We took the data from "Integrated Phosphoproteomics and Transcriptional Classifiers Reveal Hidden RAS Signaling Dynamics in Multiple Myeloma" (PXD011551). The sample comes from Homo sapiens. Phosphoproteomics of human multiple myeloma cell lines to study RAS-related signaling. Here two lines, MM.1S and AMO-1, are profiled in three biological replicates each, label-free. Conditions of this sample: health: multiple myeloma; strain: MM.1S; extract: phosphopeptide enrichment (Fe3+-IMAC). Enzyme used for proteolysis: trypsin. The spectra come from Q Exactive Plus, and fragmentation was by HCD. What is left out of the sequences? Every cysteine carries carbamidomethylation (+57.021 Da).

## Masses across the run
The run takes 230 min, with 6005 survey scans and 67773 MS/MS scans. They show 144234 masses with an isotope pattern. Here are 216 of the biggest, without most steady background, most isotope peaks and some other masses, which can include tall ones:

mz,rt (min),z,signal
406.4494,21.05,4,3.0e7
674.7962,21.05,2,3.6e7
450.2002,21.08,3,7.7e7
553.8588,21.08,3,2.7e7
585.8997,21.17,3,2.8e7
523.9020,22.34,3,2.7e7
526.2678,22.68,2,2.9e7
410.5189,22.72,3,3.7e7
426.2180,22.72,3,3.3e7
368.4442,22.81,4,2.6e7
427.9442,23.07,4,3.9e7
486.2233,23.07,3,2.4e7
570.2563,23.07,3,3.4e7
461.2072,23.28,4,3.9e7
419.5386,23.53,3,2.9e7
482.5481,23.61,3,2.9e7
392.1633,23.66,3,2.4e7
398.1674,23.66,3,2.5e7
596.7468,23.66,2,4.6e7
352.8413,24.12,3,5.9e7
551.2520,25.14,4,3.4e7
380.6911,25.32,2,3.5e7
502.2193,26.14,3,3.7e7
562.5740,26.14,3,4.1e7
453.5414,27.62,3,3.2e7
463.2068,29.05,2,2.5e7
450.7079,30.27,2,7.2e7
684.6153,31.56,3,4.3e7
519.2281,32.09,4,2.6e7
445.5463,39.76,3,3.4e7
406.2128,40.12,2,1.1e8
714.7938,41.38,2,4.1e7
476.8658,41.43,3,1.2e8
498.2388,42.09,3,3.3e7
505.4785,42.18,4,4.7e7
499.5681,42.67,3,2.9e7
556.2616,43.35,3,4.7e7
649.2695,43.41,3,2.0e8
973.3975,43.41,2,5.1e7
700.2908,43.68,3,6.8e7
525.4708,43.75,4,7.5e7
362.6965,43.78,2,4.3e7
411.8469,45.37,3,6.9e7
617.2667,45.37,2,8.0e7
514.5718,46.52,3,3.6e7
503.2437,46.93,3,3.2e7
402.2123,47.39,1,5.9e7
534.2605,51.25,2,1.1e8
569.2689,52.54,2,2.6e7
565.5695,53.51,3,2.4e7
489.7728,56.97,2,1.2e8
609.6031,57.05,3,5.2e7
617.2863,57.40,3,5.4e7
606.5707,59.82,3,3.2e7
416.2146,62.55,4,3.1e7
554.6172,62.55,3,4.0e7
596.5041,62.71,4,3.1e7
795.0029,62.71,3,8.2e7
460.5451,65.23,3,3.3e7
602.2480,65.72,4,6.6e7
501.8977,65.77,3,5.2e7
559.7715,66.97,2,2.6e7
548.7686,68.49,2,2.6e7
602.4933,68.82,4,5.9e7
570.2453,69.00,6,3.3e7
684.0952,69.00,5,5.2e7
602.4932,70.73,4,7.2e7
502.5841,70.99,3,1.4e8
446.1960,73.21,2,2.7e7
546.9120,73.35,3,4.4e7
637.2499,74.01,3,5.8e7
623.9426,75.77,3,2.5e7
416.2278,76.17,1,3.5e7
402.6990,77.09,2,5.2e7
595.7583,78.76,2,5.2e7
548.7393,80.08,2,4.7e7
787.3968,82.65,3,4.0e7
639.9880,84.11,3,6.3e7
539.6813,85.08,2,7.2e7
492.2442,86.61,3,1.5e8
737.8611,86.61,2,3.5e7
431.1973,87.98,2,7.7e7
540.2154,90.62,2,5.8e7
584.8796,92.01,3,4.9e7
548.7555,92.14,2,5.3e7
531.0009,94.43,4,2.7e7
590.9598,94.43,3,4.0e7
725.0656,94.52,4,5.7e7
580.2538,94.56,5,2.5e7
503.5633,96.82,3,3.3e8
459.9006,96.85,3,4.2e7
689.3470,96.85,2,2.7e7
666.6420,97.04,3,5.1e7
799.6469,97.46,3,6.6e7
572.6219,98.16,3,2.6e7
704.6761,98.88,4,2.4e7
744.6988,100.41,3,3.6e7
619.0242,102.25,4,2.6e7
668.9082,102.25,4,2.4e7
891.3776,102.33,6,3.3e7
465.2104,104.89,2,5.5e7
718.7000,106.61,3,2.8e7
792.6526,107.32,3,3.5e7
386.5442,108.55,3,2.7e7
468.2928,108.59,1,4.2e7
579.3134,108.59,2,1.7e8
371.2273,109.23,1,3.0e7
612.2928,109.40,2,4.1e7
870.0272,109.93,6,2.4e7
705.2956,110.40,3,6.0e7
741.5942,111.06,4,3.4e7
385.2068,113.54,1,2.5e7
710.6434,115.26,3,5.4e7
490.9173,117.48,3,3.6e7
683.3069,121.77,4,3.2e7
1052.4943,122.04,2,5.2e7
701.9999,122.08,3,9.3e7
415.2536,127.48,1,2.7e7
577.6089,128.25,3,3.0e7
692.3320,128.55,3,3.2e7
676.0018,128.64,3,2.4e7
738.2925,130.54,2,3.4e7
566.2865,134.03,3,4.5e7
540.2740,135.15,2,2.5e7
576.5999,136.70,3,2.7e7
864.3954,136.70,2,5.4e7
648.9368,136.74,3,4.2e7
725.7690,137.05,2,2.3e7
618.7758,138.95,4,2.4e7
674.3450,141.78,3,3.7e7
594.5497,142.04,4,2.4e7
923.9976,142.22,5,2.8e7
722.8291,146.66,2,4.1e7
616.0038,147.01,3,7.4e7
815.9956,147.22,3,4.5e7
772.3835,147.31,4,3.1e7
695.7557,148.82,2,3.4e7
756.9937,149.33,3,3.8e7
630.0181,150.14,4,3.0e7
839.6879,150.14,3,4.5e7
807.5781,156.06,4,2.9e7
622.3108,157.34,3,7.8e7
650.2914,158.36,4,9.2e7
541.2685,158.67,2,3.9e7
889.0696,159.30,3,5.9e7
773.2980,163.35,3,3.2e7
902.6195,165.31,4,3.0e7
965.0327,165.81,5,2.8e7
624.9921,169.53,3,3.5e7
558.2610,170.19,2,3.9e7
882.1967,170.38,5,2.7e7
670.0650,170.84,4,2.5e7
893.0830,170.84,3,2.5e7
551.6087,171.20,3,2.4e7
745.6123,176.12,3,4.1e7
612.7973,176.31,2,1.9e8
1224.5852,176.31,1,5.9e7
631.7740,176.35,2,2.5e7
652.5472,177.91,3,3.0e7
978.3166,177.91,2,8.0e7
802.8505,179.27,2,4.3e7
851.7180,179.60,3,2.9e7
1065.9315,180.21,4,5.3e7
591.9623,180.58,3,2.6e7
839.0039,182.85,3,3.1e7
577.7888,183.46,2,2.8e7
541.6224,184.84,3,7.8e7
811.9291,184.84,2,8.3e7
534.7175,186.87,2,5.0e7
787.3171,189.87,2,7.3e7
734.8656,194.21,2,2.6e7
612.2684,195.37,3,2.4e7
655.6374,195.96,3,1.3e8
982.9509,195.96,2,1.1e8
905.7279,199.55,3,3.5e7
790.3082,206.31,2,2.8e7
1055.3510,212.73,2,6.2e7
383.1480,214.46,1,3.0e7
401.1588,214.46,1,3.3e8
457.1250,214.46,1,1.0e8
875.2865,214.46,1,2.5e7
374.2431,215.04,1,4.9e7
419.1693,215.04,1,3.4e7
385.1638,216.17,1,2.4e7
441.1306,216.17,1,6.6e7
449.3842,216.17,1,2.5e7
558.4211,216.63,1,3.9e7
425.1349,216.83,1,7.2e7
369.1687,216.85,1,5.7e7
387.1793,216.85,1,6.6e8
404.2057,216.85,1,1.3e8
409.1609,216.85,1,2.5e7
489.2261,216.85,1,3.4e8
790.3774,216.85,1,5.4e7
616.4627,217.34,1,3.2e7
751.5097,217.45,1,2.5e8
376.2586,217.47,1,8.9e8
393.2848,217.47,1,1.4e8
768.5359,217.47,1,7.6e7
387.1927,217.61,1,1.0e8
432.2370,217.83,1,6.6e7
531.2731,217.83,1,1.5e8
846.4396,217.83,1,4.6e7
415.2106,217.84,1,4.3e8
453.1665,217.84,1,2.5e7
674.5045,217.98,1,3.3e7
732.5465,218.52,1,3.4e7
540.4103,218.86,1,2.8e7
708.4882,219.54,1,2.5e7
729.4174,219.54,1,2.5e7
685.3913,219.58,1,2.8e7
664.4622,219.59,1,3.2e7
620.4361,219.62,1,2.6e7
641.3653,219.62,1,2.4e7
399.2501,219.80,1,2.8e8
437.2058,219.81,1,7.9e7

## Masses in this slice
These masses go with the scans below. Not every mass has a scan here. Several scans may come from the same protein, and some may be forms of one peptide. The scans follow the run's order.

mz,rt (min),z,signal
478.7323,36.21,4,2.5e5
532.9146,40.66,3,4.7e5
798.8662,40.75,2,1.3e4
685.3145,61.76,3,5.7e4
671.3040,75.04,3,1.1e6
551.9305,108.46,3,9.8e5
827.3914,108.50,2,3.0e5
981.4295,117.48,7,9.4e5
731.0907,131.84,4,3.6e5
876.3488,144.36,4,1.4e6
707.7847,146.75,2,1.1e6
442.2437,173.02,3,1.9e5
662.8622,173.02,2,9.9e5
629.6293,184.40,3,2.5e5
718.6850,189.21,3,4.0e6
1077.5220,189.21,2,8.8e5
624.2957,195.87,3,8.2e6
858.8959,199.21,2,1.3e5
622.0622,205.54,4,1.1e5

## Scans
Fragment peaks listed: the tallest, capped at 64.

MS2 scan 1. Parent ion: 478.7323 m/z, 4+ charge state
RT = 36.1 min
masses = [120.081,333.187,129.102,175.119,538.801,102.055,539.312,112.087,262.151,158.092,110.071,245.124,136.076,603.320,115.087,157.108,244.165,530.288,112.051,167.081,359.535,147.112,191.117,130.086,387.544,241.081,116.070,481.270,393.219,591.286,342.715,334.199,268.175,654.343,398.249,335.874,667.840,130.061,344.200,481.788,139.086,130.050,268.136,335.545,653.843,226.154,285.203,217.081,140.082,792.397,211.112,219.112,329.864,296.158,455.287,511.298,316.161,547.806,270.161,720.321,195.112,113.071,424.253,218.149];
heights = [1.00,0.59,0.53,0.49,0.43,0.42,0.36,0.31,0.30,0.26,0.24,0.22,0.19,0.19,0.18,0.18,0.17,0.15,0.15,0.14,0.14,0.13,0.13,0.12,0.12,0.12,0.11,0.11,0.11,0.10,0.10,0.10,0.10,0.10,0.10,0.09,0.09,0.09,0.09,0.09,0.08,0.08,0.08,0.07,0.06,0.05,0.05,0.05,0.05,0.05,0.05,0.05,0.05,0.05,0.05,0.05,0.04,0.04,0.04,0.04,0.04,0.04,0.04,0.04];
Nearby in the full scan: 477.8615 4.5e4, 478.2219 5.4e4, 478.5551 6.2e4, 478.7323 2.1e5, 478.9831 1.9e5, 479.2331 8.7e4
What it could be:
* RKPERKPS(ph)DEEFASR: 99%
Source protein: Rho guanine nucleotide exchange factor 7 (ARHGEF7, Q14155)
Peak identities: y(1) at 175.119 | y(2) at 262.151 | y(3) at 333.187 | b(2) at 285.203 | b(4) at 511.298 | b(5)²⁺ at 334.199 | b(6)²⁺ at 398.249 | y(1)-H2O at 157.108 | y(1)-NH3 at 158.092 | y(2)-NH3 at 245.124 | y(3)-NH3 at 316.161 | y(5)-H2O at 591.286 | b(2)-NH3 at 268.175 | b(9)-H3PO4²⁺ at 538.801 | b(10)-H3PO4²⁺ at 603.320 | b(11)-H3PO4²⁺ at 667.840 | internal FA-CO at 191.117 | internal FA at 219.112 | internal KP at 226.154 | imm. E at 102.055 | imm. R-NH3 at 112.087 | imm. F at 120.081

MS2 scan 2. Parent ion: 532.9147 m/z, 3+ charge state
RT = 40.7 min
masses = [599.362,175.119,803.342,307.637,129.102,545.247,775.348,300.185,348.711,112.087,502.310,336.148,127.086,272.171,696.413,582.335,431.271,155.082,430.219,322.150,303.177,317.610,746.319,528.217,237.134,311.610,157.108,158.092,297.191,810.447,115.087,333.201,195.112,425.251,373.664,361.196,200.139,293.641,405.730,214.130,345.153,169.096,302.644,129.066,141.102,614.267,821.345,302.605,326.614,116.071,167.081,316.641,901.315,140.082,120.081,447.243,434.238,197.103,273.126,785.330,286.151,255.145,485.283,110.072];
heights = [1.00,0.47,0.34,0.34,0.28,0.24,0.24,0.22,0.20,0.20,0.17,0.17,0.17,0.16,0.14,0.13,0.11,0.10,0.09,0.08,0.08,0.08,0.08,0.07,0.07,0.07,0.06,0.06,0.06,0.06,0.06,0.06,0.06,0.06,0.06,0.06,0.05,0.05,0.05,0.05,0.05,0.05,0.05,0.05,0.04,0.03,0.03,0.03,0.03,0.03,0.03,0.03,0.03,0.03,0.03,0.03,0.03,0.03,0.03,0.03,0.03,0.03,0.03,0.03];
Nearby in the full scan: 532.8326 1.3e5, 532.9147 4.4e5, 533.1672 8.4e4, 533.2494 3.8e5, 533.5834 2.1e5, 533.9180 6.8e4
What it could be:
* RGFS(ph)DSGGGPPAKQR: 95%
Source protein: Pinin (PNN, Q9H307)
Peak identities: y(1) at 175.119 | y(2) at 303.177 | y(3) at 431.271 | y(4) at 502.310 | y(5) at 599.362 | y(5)²⁺ at 300.185 | y(6) at 696.413 | y(6)²⁺ at 348.711 | y(8) at 810.447 | y(8)²⁺ at 405.730 | y(9)²⁺ at 434.238 | b(2) at 214.130 | b(3) at 361.196 | b(9) at 901.315 | y(1)-H2O at 157.108 | y(1)-NH3 at 158.092 | y(2)-NH3 at 286.151 | y(4)-NH3 at 485.283 | y(5)-NH3 at 582.335 | b(2)-NH3 at 197.103 | b(4)-H3PO4 at 430.219 | b(5)-H3PO4 at 545.247 | b(5)-H3PO4²⁺ at 273.126 | b(6)-H3PO4²⁺ at 316.641 | b(7)-H3PO4²⁺ at 345.153 | b(8)-H3PO4 at 746.319 | b(8)-H3PO4²⁺ at 373.664 | b(9)-H3PO4 at 803.342 | a(3) at 333.201 | internal GP-CO at 127.086 | internal PA-CO at 141.102 | internal GP at 155.082 | internal PA at 169.096 | internal PP at 195.112 | internal AK at 200.139 | internal PAK at 297.191 | internal PAKQ at 425.251 | imm. R-NH3 at 112.087 | imm. F at 120.081

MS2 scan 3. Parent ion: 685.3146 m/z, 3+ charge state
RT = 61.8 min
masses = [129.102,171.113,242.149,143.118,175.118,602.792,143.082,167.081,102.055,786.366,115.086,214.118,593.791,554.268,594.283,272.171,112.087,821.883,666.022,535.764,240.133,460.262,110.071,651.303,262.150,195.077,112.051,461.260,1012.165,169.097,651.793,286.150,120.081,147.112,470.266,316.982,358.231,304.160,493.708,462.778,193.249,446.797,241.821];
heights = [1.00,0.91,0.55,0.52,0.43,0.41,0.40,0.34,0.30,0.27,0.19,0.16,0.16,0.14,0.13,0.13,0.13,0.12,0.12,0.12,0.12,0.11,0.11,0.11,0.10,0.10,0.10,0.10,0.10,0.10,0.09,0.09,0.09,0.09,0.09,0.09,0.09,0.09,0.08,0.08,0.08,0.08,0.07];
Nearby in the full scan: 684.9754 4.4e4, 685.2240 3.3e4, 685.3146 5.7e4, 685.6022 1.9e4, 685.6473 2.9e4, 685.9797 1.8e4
What it could be:
* VAAAAGSGPS(ph)PPGSPGHDRER picked at isotope +1: 45%
* VAAAAGS(ph)GPSPPGSPGHDRER picked at isotope +1: 40%
The fragments leave the site open.
Source protein: Phosphatidylinositol 4-kinase type 2-alpha (PI4K2A, Q9BTU6)
Peak identities, assuming the first: y(1) at 175.118 | y(2) at 304.160 | y(3) at 460.262 | y(10)²⁺ at 554.268 | y(11)²⁺ at 602.792 | b(2) at 171.113 | b(3) at 242.149 | y(2)-H2O at 286.150 | y(11)-H2O²⁺ at 593.791 | y(11)-NH3²⁺ at 594.283 | y(16)-H3PO4²⁺ at 786.366 | y(17)-H3PO4²⁺ at 821.883 | a(2) at 143.118 | internal AA-CO at 115.086 | internal AA at 143.082 | internal AAA at 214.118 | imm. E at 102.055 | imm. H at 110.071 | imm. R-NH3 at 112.087

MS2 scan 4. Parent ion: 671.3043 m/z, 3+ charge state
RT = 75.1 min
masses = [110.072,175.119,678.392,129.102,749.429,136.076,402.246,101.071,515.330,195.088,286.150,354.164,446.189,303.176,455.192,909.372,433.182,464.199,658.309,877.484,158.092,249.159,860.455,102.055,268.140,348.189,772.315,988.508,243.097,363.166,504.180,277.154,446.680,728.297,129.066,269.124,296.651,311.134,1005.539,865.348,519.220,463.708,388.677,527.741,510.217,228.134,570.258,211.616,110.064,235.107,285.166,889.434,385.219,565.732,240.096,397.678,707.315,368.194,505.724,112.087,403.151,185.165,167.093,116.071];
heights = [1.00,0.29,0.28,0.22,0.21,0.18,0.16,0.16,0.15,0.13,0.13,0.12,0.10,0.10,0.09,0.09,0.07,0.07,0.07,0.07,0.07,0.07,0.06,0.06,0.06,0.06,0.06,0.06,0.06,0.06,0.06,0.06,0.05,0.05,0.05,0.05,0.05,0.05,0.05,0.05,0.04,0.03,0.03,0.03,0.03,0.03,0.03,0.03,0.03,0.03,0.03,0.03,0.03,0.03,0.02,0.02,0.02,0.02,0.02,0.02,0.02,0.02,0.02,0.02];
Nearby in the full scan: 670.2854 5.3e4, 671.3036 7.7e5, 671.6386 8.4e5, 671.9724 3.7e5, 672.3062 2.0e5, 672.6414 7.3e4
What it could be:
* HGARTS(ph)DSDQQAYLVQR: 70%
* HGART(ph)SDSDQQAYLVQR: 25%
The fragments leave the site open.
Source protein: Optineurin (OPTN, Q96CV9)
Peak identities, assuming the first: y(1) at 175.119 | y(2) at 303.176 | y(3) at 402.246 | y(4) at 515.330 | y(5) at 678.392 | y(6) at 749.429 | y(7) at 877.484 | y(8) at 1005.539 | b(2) at 195.088 | b(4)²⁺ at 211.616 | b(7)²⁺ at 403.151 | b(9)²⁺ at 504.180 | y(1)-NH3 at 158.092 | y(2)-H2O at 285.166 | y(2)-NH3 at 286.150 | y(3)-NH3 at 385.219 | y(7)-NH3 at 860.455 | y(8)-NH3 at 988.508 | b(6)-H3PO4²⁺ at 296.651 | b(7)-H3PO4 at 707.315 | b(7)-H3PO4²⁺ at 354.164 | b(8)-H3PO4²⁺ at 397.678 | b(9)-H3PO4 at 909.372 | b(9)-H3PO4²⁺ at 455.192 | b(10)-H3PO4²⁺ at 519.220 | a(2) at 167.093 | internal GA at 129.066 | internal VQ at 228.134 | internal AY at 235.107 | internal YL-CO at 249.159 | internal YL at 277.154 | internal AYL at 348.189 | internal QAY at 363.166 | imm. Q at 101.071 | imm. H at 110.072 | imm. R-NH3 at 112.087 | imm. Y at 136.076

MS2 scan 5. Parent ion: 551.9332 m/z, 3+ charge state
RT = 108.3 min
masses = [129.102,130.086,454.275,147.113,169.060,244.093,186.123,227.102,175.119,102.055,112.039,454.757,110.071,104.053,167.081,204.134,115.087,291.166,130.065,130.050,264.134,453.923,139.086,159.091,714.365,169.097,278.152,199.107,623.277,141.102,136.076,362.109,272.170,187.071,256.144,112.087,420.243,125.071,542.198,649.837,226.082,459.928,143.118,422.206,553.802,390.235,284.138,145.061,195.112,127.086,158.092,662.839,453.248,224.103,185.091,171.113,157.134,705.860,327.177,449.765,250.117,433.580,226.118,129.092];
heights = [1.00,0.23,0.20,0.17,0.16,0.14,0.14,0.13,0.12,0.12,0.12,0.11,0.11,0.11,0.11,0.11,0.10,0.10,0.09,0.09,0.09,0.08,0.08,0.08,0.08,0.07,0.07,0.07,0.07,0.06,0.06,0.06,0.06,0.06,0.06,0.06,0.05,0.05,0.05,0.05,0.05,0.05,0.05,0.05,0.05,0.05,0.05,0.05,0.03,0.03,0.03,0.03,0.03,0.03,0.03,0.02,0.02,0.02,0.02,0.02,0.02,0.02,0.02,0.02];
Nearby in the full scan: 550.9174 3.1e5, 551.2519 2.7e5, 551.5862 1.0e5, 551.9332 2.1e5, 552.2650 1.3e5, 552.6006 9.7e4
What it could be:
* (ac)-SGGLGLRRS(ph)PEMSGK: 98%
Source protein: Isoform 4 of Rap guanine nucleotide exchange factor 1 (RAPGEF1, Q13905-4)
Peak identities: y(1) at 147.113 | y(2) at 204.134 | y(3) at 291.166 | y(4) at 422.206 | b(1) at 130.050 | b(2) at 187.071 | b(3) at 244.093 | b(8)²⁺ at 420.243 | y(1)-H2O at 129.102 | y(1)-NH3 at 130.086 | y(2)-H2O at 186.123 | b(2)-H2O at 169.060 | b(3)-H2O at 226.082 | b(9)-H3PO4²⁺ at 454.757 | a(1) at 102.055 | imm. M at 104.053 | imm. R-NH3 at 112.087

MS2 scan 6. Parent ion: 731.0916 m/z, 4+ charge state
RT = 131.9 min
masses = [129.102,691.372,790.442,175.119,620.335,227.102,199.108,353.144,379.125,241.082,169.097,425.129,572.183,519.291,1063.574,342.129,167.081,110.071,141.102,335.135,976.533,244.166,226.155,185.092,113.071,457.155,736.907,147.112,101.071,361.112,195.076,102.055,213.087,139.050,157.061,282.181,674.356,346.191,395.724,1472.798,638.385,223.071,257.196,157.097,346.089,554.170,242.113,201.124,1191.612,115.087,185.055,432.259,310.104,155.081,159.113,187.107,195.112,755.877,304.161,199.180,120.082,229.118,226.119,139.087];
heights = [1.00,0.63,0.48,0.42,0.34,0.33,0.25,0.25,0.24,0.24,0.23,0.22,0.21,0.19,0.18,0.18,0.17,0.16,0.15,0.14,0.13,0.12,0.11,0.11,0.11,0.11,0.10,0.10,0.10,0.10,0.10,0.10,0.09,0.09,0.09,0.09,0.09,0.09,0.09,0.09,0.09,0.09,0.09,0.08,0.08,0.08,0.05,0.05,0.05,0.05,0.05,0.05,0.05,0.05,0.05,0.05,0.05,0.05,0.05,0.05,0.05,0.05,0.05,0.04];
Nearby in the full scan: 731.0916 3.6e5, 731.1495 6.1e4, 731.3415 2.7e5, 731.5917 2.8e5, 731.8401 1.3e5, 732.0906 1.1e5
What it could be:
* (pyro)-QES(ph)DPEDDDVKKPALQSSVVATSKER: 99%
Source protein: Pinin (PNN, Q9H307)
Peak identities: y(1) at 175.119 | y(2) at 304.161 | y(3) at 432.259 | y(4) at 519.291 | y(5) at 620.335 | y(6) at 691.372 | y(6)²⁺ at 346.191 | y(7) at 790.442 | y(7)²⁺ at 395.724 | y(9) at 976.533 | y(10) at 1063.574 | y(14) at 1472.798 | y(14)²⁺ at 736.907 | b(2) at 241.082 | b(2)-H2O at 223.071 | b(3)-H3PO4 at 310.104 | b(4)-H3PO4 at 425.129 | a(2) at 213.087 | internal PAL at 282.181 | internal DPE at 342.129 | internal DDD at 346.089 | internal DPED at 457.155 | internal PEDDD at 572.183 | imm. Q at 101.071 | imm. E at 102.055

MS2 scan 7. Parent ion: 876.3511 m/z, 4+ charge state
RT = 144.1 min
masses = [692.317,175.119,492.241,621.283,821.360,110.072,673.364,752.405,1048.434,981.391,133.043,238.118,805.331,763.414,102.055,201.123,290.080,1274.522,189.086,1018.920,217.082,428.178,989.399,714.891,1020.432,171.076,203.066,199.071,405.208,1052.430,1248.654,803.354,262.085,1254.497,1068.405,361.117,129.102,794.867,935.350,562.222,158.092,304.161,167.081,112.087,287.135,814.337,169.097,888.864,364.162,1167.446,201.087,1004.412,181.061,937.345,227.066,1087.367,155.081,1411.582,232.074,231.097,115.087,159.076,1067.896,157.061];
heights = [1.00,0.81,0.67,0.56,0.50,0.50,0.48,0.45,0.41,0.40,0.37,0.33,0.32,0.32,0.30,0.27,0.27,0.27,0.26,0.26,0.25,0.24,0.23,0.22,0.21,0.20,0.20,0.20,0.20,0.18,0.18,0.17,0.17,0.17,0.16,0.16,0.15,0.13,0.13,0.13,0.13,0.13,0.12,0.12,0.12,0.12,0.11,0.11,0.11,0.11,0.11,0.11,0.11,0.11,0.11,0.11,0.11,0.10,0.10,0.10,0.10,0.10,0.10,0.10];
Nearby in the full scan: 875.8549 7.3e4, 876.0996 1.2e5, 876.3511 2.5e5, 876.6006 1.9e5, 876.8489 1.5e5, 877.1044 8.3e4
What it could be:
* SEDADRCTLPEHES(ph)PSQDISDACEAESTER picked at isotope +1: 80%
* SEDADRCTLPEHESPS(ph)QDISDACEAESTER picked at isotope +1: 15%
The fragments leave the site open.
Source protein: Leucine-rich repeat flightless-interacting protein 1 (LRRFIP1, Q32MZ4)
Peak identities, assuming the first: y(1) at 175.119 | y(2) at 304.161 | y(3) at 405.208 | y(4) at 492.241 | y(5) at 621.283 | y(6) at 692.317 | y(7) at 821.360 | y(8) at 981.391 | y(9) at 1052.430 | y(10) at 1167.446 | y(11) at 1254.497 | b(2) at 217.082 | b(8) at 935.350 | b(9) at 1048.434 | b(11) at 1274.522 | b(12) at 1411.582 | b(18)²⁺ at 1067.896 | b(24)³⁺ at 937.345 | y(1)-NH3 at 158.092 | y(2)-NH3 at 287.135 | y(7)-H2O at 803.354 | y(16)-H2O²⁺ at 888.864 | b(2)-H2O at 199.071 | b(14)-H3PO4²⁺ at 805.331 | b(18)-H3PO4²⁺ at 1018.920 | a(2) at 189.086 | a(9) at 1020.432 | internal EA at 201.087 | internal IS at 201.123 | internal SD at 203.066 | internal TE at 231.097 | internal AC at 232.074 | internal CT at 262.085 | internal CE at 290.080 | internal ACE at 361.117 | internal PEH at 364.162 | internal PSQD at 428.178 | imm. E at 102.055 | imm. H at 110.072 | imm. R-NH3 at 112.087 | imm. C(cam) at 133.043 | b(18)²⁺ 13C at 1068.405

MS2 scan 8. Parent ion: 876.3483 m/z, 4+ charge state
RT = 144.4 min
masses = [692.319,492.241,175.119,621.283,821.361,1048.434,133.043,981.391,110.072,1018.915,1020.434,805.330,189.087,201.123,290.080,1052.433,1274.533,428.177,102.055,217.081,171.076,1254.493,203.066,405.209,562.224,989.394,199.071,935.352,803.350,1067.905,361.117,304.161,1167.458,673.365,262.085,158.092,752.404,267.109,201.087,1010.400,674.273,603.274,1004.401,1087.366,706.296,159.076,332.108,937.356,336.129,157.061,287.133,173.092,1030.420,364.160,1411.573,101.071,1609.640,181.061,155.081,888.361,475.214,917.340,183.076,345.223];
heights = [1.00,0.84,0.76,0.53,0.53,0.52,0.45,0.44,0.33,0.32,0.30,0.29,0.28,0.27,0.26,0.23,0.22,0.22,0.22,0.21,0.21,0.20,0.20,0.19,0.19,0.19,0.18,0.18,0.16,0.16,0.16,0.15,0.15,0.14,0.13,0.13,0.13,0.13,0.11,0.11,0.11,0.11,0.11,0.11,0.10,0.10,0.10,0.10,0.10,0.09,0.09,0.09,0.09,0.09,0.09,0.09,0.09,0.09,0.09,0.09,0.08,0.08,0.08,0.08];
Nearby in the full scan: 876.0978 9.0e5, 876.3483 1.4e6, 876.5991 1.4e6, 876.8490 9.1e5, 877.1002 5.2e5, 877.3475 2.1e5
What it could be:
* SEDADRCTLPEHES(ph)PSQDISDACEAESTER picked at isotope +1: 98%
Source protein: Leucine-rich repeat flightless-interacting protein 1 (LRRFIP1, Q32MZ4)
Peak identities: y(1) at 175.119 | y(2) at 304.161 | y(3) at 405.209 | y(4) at 492.241 | y(5) at 621.283 | y(6) at 692.319 | y(7) at 821.361 | y(8) at 981.391 | y(9) at 1052.433 | y(10) at 1167.458 | y(11) at 1254.493 | b(2) at 217.081 | b(3) at 332.108 | b(6) at 674.273 | b(8) at 935.352 | b(9) at 1048.434 | b(11) at 1274.533 | b(12)²⁺ at 706.296 | b(18)²⁺ at 1067.905 | b(24)³⁺ at 937.356 | y(1)-NH3 at 158.092 | y(2)-NH3 at 287.133 | y(4)-NH3 at 475.214 | y(5)-H2O at 603.274 | y(7)-H2O at 803.350 | b(2)-H2O at 199.071 | b(8)-H2O at 917.340 | b(9)-H2O at 1030.420 | b(14)-H3PO4 at 1609.640 | b(14)-H3PO4²⁺ at 805.330 | b(18)-H3PO4²⁺ at 1018.915 | a(2) at 189.087 | a(9) at 1020.434 | internal EA-CO at 173.092 | internal EA-H2O at 183.076 | internal EA at 201.087 | internal IS at 201.123 | internal SD at 203.066 | internal CT at 262.085 | internal EH at 267.109 | internal CE at 290.080 | internal ACE at 361.117 | internal PEH at 364.160 | internal PSQD at 428.177 | imm. Q at 101.071 | imm. E at 102.055 | imm. H at 110.072 | imm. C(cam) at 133.043

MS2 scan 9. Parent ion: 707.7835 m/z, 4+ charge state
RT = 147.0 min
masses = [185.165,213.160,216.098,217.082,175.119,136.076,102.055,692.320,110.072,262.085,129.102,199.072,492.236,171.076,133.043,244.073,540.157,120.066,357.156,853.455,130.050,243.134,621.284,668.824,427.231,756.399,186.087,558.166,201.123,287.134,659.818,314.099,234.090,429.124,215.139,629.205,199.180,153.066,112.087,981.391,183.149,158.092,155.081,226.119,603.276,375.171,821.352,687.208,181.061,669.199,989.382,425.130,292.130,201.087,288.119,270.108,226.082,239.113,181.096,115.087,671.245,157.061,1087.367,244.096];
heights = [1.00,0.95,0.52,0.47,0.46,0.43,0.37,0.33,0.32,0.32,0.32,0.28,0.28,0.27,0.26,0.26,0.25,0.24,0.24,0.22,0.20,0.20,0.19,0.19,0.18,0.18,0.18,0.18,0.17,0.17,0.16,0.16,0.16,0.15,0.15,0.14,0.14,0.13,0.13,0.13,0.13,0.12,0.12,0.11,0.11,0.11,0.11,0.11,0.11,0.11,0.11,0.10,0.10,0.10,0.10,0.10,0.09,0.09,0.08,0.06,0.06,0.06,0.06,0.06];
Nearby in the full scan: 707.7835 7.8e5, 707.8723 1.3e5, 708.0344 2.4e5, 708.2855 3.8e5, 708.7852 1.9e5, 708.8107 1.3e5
What it could be:
* CTLPEHES(ph)PSQDISDACEAESTER: 80%
* CTLPEHESPS(ph)QDISDACEAESTER: 5%
The fragments leave the site open.
Source protein: Leucine-rich repeat flightless-interacting protein 1 (LRRFIP1, Q32MZ4)
Peak identities, assuming the first: y(1) at 175.119 | y(4) at 492.236 | y(5) at 621.284 | y(6) at 692.320 | y(7) at 821.352 | y(8) at 981.391 | b(2) at 262.085 | b(3) at 375.171 | y(1)-NH3 at 158.092 | y(2)-NH3 at 287.134 | y(5)-H2O at 603.276 | b(2)-H2O at 244.073 | b(3)-H2O at 357.156 | a(1) at 133.043 | a(2) at 234.090 | internal AES-H2O at 270.108 | internal AES at 288.119 | imm. E at 102.055 | imm. H at 110.072 | imm. R-NH3 at 112.087

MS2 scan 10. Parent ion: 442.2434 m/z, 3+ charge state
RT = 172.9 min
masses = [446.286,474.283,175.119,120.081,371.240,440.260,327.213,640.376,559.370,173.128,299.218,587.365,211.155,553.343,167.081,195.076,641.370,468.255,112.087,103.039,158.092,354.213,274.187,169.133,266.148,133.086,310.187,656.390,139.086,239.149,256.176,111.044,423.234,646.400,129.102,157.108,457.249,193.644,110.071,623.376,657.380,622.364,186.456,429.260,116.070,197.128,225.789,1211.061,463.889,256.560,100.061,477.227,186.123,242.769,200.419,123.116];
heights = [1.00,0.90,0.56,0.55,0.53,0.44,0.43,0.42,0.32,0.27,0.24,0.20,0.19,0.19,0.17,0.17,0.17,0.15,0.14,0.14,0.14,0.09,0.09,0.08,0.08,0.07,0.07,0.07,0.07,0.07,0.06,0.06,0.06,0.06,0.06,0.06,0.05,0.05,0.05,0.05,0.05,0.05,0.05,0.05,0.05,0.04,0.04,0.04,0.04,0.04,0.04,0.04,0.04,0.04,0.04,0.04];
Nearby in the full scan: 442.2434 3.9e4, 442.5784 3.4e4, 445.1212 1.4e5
What it could be:
* RVAFISLS(ph)PVR: 99%
Source protein: Ubinuclein-2 (UBN2, Q6ZU65)
Peak identities: y(1) at 175.119 | y(2) at 274.187 | y(3) at 371.240 | y(3)²⁺ at 186.123 | b(2) at 256.176 | b(3) at 327.213 | b(4) at 474.283 | b(5) at 587.365 | y(1)-H2O at 157.108 | y(1)-NH3 at 158.092 | y(3)-NH3 at 354.213 | y(4)-H3PO4 at 440.260 | y(5)-H3PO4 at 553.343 | y(6)-H3PO4 at 640.376 | b(2)-NH3 at 239.149 | b(2)-NH3²⁺ at 120.081 | b(3)-NH3 at 310.187 | b(6)-H2O at 656.390 | a(3) at 299.218 | a(4) at 446.286 | a(5) at 559.370 | internal PV-CO at 169.133 | internal PV at 197.128 | imm. R-NH3 at 112.087

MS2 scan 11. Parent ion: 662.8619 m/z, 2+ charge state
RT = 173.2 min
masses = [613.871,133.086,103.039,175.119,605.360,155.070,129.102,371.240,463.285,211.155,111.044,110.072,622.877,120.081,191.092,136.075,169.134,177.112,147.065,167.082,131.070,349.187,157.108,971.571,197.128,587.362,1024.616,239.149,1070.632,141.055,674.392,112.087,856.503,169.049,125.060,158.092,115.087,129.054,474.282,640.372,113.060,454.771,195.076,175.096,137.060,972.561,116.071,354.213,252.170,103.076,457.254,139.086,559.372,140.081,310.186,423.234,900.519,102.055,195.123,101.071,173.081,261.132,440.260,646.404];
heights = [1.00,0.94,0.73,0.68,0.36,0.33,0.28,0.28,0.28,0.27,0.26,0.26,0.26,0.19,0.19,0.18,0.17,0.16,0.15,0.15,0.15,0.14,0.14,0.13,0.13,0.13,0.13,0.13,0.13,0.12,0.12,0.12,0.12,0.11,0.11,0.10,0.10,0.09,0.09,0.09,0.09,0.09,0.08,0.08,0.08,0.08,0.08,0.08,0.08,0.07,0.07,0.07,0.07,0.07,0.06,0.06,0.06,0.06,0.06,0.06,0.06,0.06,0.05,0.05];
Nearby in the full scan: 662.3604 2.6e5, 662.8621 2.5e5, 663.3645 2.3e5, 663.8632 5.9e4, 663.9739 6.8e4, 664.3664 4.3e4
Same neutral mass as scan 10, at another charge and at about the same time. Recurring here: scan 10's b(4), b(5), y(1) and y(3).
What it could be:
* RVAFISLS(ph)PVR: 98%
Source protein: Ubinuclein-2 (UBN2, Q6ZU65)
Peak identities: y(1) at 175.119 | y(3) at 371.240 | b(4) at 474.282 | b(5) at 587.362 | b(6) at 674.392 | y(1)-H2O at 157.108 | y(1)-NH3 at 158.092 | y(3)-NH3 at 354.213 | y(4)-H3PO4 at 440.260 | y(6)-H3PO4 at 640.372 | y(9)-H3PO4 at 971.571 | y(10)-H3PO4 at 1070.632 | b(2)-NH3 at 239.149 | b(3)-NH3 at 310.186 | b(4)-NH3 at 457.254 | b(8)-H3PO4 at 856.503 | a(5) at 559.372 | a(6) at 646.404 | precursor-H3PO4²⁺ at 613.871 | imm. R-NH3 at 112.087 | imm. F at 120.081

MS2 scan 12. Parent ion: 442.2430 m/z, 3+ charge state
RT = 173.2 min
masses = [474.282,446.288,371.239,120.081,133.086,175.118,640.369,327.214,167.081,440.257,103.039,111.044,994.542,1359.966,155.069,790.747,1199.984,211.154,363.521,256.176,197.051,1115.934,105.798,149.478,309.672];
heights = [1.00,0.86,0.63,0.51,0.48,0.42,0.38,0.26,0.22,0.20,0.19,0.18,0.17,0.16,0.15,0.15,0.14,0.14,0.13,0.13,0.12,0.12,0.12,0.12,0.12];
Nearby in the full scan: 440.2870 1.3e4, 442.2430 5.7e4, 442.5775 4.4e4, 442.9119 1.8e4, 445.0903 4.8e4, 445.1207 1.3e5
Same precursor as scan 10 and at about the same time. The peaks in common include that scan's b(2), b(3), b(4), y(1) and y(3).
What it could be:
* RVAFISLS(ph)PVR: 90%
* RVAFIS(ph)LSPVR: 10%
The fragments leave the site open.
Source protein: Ubinuclein-2 (UBN2, Q6ZU65)
Peak identities, assuming the first: y(1) at 175.118 | y(3) at 371.239 | b(2) at 256.176 | b(3) at 327.214 | b(4) at 474.282 | y(4)-H3PO4 at 440.257 | y(6)-H3PO4 at 640.369 | b(2)-NH3²⁺ at 120.081 | a(4) at 446.288

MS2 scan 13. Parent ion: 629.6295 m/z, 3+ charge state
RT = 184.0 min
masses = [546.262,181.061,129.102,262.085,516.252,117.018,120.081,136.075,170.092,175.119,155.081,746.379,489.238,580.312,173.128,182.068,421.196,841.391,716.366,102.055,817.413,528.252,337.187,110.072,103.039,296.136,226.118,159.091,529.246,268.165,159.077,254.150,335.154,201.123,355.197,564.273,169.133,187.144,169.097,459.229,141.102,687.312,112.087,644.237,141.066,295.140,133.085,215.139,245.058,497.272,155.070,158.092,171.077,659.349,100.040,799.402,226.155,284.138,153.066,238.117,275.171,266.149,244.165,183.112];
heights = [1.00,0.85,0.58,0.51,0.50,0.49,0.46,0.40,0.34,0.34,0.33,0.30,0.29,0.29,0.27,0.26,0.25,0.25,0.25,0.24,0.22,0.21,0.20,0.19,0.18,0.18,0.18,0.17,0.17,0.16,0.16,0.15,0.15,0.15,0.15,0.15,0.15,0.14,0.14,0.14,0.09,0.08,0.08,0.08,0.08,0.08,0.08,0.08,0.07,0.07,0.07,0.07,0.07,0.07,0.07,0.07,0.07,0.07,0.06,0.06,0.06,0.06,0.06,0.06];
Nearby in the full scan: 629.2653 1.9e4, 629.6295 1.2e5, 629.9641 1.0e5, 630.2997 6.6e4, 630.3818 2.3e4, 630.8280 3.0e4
What it could be:
* NM(ox)PGLSAATLASLGGTSS(ph)R: 40%
* NM(ox)PGLSAATLASLGGTS(ph)SR: 30%
* NM(ox)PGLSAATLASLGGT(ph)SSR: 25%
The fragments leave the site open.
Source protein: Leucine-rich repeat flightless-interacting protein 1 (LRRFIP1, Q32MZ4)
Peak identities, assuming the first: y(1) at 175.119 | y(6) at 644.237 | b(2) at 262.085 | b(5) at 529.246 | b(7) at 687.312 | y(1)-NH3 at 158.092 | y(5)-H3PO4 at 489.238 | y(6)-H3PO4 at 546.262 | y(7)-H3PO4 at 659.349 | y(8)-H3PO4 at 746.379 | y(9)-H3PO4 at 817.413 | b(2)-NH3 at 245.058 | b(3)-CH4SO at 295.140 | b(9)-H2O at 841.391 | internal PGL at 268.165 | internal PGLS at 355.197 | internal PGLSAA at 497.272 | imm. R-NH3 at 112.087

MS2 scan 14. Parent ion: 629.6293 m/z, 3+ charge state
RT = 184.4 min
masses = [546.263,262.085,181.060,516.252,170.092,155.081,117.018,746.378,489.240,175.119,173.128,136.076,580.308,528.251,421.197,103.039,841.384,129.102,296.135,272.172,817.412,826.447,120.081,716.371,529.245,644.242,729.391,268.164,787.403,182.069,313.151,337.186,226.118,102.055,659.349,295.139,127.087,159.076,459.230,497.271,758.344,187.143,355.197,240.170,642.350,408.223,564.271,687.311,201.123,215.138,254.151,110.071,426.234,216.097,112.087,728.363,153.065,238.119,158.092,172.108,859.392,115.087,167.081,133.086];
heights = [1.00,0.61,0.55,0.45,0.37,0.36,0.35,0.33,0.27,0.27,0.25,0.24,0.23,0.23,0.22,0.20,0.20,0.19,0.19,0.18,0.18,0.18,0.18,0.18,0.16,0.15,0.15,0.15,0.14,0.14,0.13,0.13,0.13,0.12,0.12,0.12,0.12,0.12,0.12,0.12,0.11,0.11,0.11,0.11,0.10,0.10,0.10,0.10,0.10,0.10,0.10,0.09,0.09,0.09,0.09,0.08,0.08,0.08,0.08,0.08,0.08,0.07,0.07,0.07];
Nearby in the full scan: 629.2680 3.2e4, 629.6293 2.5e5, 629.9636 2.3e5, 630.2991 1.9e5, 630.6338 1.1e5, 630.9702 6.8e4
What it could be:
* NM(ox)PGLSAATLASLGGTSS(ph)R: 40%
* NM(ox)PGLSAATLASLGGTS(ph)SR: 35%
* NM(ox)PGLSAATLASLGGT(ph)SSR: 25%
The fragments leave the site open.
Source protein: Leucine-rich repeat flightless-interacting protein 1 (LRRFIP1, Q32MZ4)
Peak identities, assuming the first: y(1) at 175.119 | y(6) at 644.242 | b(2) at 262.085 | b(5) at 529.245 | b(7) at 687.311 | b(8) at 758.344 | b(9) at 859.392 | y(1)-NH3 at 158.092 | y(5)-H3PO4 at 489.240 | y(6)-H3PO4 at 546.263 | y(7)-H3PO4 at 659.349 | y(8)-H3PO4 at 746.378 | y(9)-H3PO4 at 817.412 | b(3)-CH4SO at 295.139 | b(9)-H2O at 841.384 | internal GGT at 216.097 | internal PGL at 268.164 | internal PGLS at 355.197 | internal PGLSA at 426.234 | internal PGLSAA at 497.271 | imm. R-NH3 at 112.087

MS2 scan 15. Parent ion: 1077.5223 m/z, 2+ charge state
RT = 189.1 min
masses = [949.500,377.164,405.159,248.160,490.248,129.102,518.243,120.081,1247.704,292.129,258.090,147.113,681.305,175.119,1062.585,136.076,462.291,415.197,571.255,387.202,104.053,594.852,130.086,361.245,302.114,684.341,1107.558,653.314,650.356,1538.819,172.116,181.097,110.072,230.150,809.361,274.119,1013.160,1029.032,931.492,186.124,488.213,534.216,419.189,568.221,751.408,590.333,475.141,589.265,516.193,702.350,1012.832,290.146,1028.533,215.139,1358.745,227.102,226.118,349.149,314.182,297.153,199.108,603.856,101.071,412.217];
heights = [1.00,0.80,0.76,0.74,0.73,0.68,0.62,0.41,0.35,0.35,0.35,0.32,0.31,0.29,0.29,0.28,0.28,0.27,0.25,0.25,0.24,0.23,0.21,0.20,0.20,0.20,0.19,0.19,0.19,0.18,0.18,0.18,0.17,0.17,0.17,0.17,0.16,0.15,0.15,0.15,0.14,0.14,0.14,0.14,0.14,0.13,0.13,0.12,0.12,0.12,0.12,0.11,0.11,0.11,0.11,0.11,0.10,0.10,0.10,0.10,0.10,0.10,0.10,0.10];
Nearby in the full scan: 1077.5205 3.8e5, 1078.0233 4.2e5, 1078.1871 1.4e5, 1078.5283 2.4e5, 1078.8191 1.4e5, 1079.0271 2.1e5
What it could be:
* MS(ph)GFIYQGKLPTTGMTITK: 99%
Source protein: Rho guanine nucleotide exchange factor 7 (ARHGEF7, Q14155)
Peak identities: y(1) at 147.113 | y(2) at 248.160 | y(3) at 361.245 | y(4) at 462.291 | y(6) at 650.356 | y(7) at 751.408 | y(9) at 949.500 | y(10) at 1062.585 | y(12) at 1247.704 | y(14) at 1538.819 | y(1)-H2O at 129.102 | y(1)-NH3 at 130.086 | y(2)-H2O at 230.150 | y(9)-H2O at 931.492 | y(13)-NH3 at 1358.745 | b(3)-H3PO4 at 258.090 | b(4)-H3PO4 at 405.159 | b(5)-H3PO4 at 518.243 | b(6)-H3PO4 at 681.305 | b(7)-H3PO4 at 809.361 | b(10)-H3PO4 at 1107.558 | precursor-H3PO4²⁺ at 1028.533 | internal PT-H2O at 181.097 | internal GK at 186.124 | internal PT at 199.108 | internal TI at 215.139 | internal YQ at 292.129 | internal QGK at 314.182 | internal YQG at 349.149 | internal PTTGMT at 589.265 | imm. Q at 101.071 | imm. M at 104.053 | imm. F at 120.081 | imm. Y at 136.076 | precursor-H3PO4²⁺ 13C at 1029.032

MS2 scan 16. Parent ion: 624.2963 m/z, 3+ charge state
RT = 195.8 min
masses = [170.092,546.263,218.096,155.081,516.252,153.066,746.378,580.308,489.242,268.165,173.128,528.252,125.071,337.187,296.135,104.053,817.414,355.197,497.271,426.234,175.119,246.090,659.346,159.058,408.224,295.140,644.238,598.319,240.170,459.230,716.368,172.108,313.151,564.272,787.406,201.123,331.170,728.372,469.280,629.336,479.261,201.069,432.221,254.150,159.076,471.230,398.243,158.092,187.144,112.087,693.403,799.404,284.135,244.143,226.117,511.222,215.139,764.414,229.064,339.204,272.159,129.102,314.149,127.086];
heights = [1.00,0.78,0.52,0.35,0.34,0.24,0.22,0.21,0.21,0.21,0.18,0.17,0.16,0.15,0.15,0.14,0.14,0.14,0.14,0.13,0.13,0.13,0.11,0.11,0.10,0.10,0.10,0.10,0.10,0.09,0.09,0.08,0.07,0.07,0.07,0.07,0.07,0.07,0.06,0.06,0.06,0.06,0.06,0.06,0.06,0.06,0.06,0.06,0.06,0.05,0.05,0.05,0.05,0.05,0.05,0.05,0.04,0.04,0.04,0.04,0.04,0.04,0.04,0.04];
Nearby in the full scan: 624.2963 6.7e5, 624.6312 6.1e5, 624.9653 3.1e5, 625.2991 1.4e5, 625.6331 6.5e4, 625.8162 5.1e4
What it could be:
* NMPGLSAATLASLGGTSS(ph)R: 70%
* NMPGLSAATLASLGGTS(ph)SR: 25%
* NMPGLSAATLASLGGT(ph)SSR: 5%
The fragments leave the site open.
Source protein: Leucine-rich repeat flightless-interacting protein 1 (LRRFIP1, Q32MZ4)
Peak identities, assuming the first: y(1) at 175.119 | y(6) at 644.238 | b(2) at 246.090 | y(1)-NH3 at 158.092 | y(2)-H3PO4 at 244.143 | y(3)-H3PO4 at 331.170 | y(4)-H3PO4 at 432.221 | y(5)-H3PO4 at 489.242 | y(6)-H3PO4 at 546.263 | y(7)-H3PO4 at 659.346 | y(8)-H3PO4 at 746.378 | y(9)-H3PO4 at 817.414 | y(17)-H3PO4²⁺ at 764.414 | b(2)-NH3 at 229.064 | a(2) at 218.096 | internal LSA-H2O at 254.150 | internal PGL at 268.165 | internal LSA at 272.159 | internal PGLS at 355.197 | internal PGLSA at 426.234 | internal PGLSAA at 497.271 | imm. M at 104.053 | imm. R-NH3 at 112.087

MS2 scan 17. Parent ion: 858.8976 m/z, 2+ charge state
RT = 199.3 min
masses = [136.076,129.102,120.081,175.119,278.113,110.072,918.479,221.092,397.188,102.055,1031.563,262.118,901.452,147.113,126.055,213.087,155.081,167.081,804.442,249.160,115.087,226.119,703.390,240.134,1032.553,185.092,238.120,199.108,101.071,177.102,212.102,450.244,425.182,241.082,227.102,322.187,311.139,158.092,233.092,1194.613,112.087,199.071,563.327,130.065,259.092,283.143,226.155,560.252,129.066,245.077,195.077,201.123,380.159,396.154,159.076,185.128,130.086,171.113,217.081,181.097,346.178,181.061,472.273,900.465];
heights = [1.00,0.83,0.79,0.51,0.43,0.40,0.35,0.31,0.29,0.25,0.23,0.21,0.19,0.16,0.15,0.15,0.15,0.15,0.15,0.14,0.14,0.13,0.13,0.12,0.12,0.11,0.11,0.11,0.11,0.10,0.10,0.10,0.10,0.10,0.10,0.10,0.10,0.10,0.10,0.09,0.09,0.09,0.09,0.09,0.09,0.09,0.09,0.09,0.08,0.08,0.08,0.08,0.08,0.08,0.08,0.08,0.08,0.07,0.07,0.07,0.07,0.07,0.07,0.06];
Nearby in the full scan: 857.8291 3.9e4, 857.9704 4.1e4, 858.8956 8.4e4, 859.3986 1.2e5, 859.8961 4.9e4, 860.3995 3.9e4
What it could be:
* YGGFYINTGT(ph)LQFR: 80%
* YGGFYINT(ph)GTLQFR: 15%
The fragments leave the site open.
Source protein: Ubinuclein-2 (UBN2, Q6ZU65)
Peak identities, assuming the first: y(1) at 175.119 | y(2) at 322.187 | y(3) at 450.244 | y(4) at 563.327 | b(2) at 221.092 | b(3) at 278.113 | b(4) at 425.182 | y(1)-NH3 at 158.092 | y(6)-H3PO4 at 703.390 | y(7)-H3PO4 at 804.442 | y(8)-H3PO4 at 918.479 | y(9)-H3PO4 at 1031.563 | a(4) at 397.188 | internal TG at 159.076 | internal GGF at 262.118 | internal FY-CO at 283.143 | internal FY at 311.139 | imm. Q at 101.071 | imm. R-NH3 at 112.087 | imm. F at 120.081 | imm. Y at 136.076

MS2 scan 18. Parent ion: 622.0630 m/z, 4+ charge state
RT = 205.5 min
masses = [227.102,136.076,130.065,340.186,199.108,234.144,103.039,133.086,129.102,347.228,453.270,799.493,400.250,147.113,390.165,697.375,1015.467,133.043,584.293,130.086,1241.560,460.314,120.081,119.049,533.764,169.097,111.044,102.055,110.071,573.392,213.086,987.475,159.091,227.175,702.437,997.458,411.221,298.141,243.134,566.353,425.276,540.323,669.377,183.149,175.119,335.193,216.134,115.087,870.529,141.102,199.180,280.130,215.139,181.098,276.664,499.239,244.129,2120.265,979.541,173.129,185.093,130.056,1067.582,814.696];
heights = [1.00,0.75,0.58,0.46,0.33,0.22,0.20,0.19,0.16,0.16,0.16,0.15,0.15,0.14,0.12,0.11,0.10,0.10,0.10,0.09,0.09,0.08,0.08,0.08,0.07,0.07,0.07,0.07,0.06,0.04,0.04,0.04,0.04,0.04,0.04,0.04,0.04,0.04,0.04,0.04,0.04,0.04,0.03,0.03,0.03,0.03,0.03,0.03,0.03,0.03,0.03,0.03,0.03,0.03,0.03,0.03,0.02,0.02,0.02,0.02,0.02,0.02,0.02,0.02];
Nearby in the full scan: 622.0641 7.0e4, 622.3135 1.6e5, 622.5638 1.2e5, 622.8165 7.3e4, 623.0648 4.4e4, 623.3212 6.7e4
What it could be:
* GRTWTLCGT(ph)PEYLAPEIILSK: 45%
* GRTWT(ph)LCGTPEYLAPEIILSK: 30%
* GRT(ph)WTLCGTPEYLAPEIILSK: 25%
The fragments leave the site open.
Source protein: cAMP-dependent protein kinase catalytic subunit alpha (PRKACA, P17612) (or a close relative)
Peak identities, assuming the first: y(1) at 147.113 | y(2) at 234.144 | y(3) at 347.228 | y(4) at 460.314 | y(5) at 573.392 | y(6) at 702.437 | y(7) at 799.493 | y(7)²⁺ at 400.250 | y(8) at 870.529 | y(1)-H2O at 129.102 | y(1)-NH3 at 130.086 | y(2)-H2O at 216.134 | b(5)-H2O at 584.293 | b(6)-H2O at 697.375 | b(9)-H3PO4 at 1015.467 | b(11)-H3PO4 at 1241.560 | internal APE-H2O at 280.130 | internal APE at 298.141 | internal PEI at 340.186 | internal PEY at 390.165 | internal LAPE at 411.221 | internal PEII at 453.270 | internal PEIIL at 566.353 | imm. E at 102.055 | imm. C(cam) at 133.043 | imm. Y at 136.076 | imm. W at 159.091

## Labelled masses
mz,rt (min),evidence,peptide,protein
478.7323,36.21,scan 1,RKPERKPS(ph)DEEFASR,ARHGEF7
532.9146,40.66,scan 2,RGFS(ph)DSGGGPPAKQR,PNN
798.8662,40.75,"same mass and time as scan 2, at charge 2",RGFS(ph)DSGGGPPAKQR,PNN
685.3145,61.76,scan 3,VAAAAGSGPS(ph)PPGSPGHDRER picked at isotope +1 (site uncertain),PI4K2A
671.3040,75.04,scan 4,HGARTS(ph)DSDQQAYLVQR (site uncertain),OPTN
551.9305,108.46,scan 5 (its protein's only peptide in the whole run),(ac)-SGGLGLRRS(ph)PEMSGK,RAPGEF1 (rests on one peptide)
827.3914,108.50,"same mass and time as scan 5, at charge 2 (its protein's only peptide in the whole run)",(ac)-SGGLGLRRS(ph)PEMSGK,RAPGEF1 (rests on one peptide)
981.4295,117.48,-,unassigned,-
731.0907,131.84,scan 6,(pyro)-QES(ph)DPEDDDVKKPALQSSVVATSKER,PNN
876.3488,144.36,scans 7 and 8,SEDADRCTLPEHES(ph)PSQDISDACEAESTER picked at isotope +1,LRRFIP1
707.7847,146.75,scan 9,CTLPEHES(ph)PSQDISDACEAESTER (site uncertain),LRRFIP1
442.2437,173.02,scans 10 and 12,RVAFISLS(ph)PVR,UBN2
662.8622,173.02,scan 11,RVAFISLS(ph)PVR,UBN2
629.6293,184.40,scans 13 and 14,NM(ox)PGLSAATLASLGGTSS(ph)R (site uncertain),LRRFIP1
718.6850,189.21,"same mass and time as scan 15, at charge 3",MS(ph)GFIYQGKLPTTGMTITK,ARHGEF7
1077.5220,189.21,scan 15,MS(ph)GFIYQGKLPTTGMTITK,ARHGEF7
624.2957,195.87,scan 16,NMPGLSAATLASLGGTSS(ph)R (site uncertain),LRRFIP1
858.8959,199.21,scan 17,YGGFYINTGT(ph)LQFR (site uncertain),UBN2
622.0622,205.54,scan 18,GRTWTLCGT(ph)PEYLAPEIILSK (site uncertain),PRKACA (or a close relative)

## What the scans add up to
- Scans 1 and 15: 2 peptides of Rho guanine nucleotide exchange factor 7 (ARHGEF7, Q14155). These scans cover residues 517-535 and 687-701 of its 803 residues.
- Scans 2 and 6: 2 peptides of Pinin (PNN, Q9H307). These scans cover residues 63-77 and 98-123 of its 717 residues.
- Scans 7, 8, 9, 13, 14 and 16: 3 peptides of Leucine-rich repeat flightless-interacting protein 1 (LRRFIP1, Q32MZ4). These scans cover residues 99-117 and 720-749 of its 808 residues.
- Scans 10, 11, 12 and 17: 2 peptides of Ubinuclein-2 (UBN2, Q6ZU65). These scans cover residues 6-16 and 234-247 of its 1347 residues.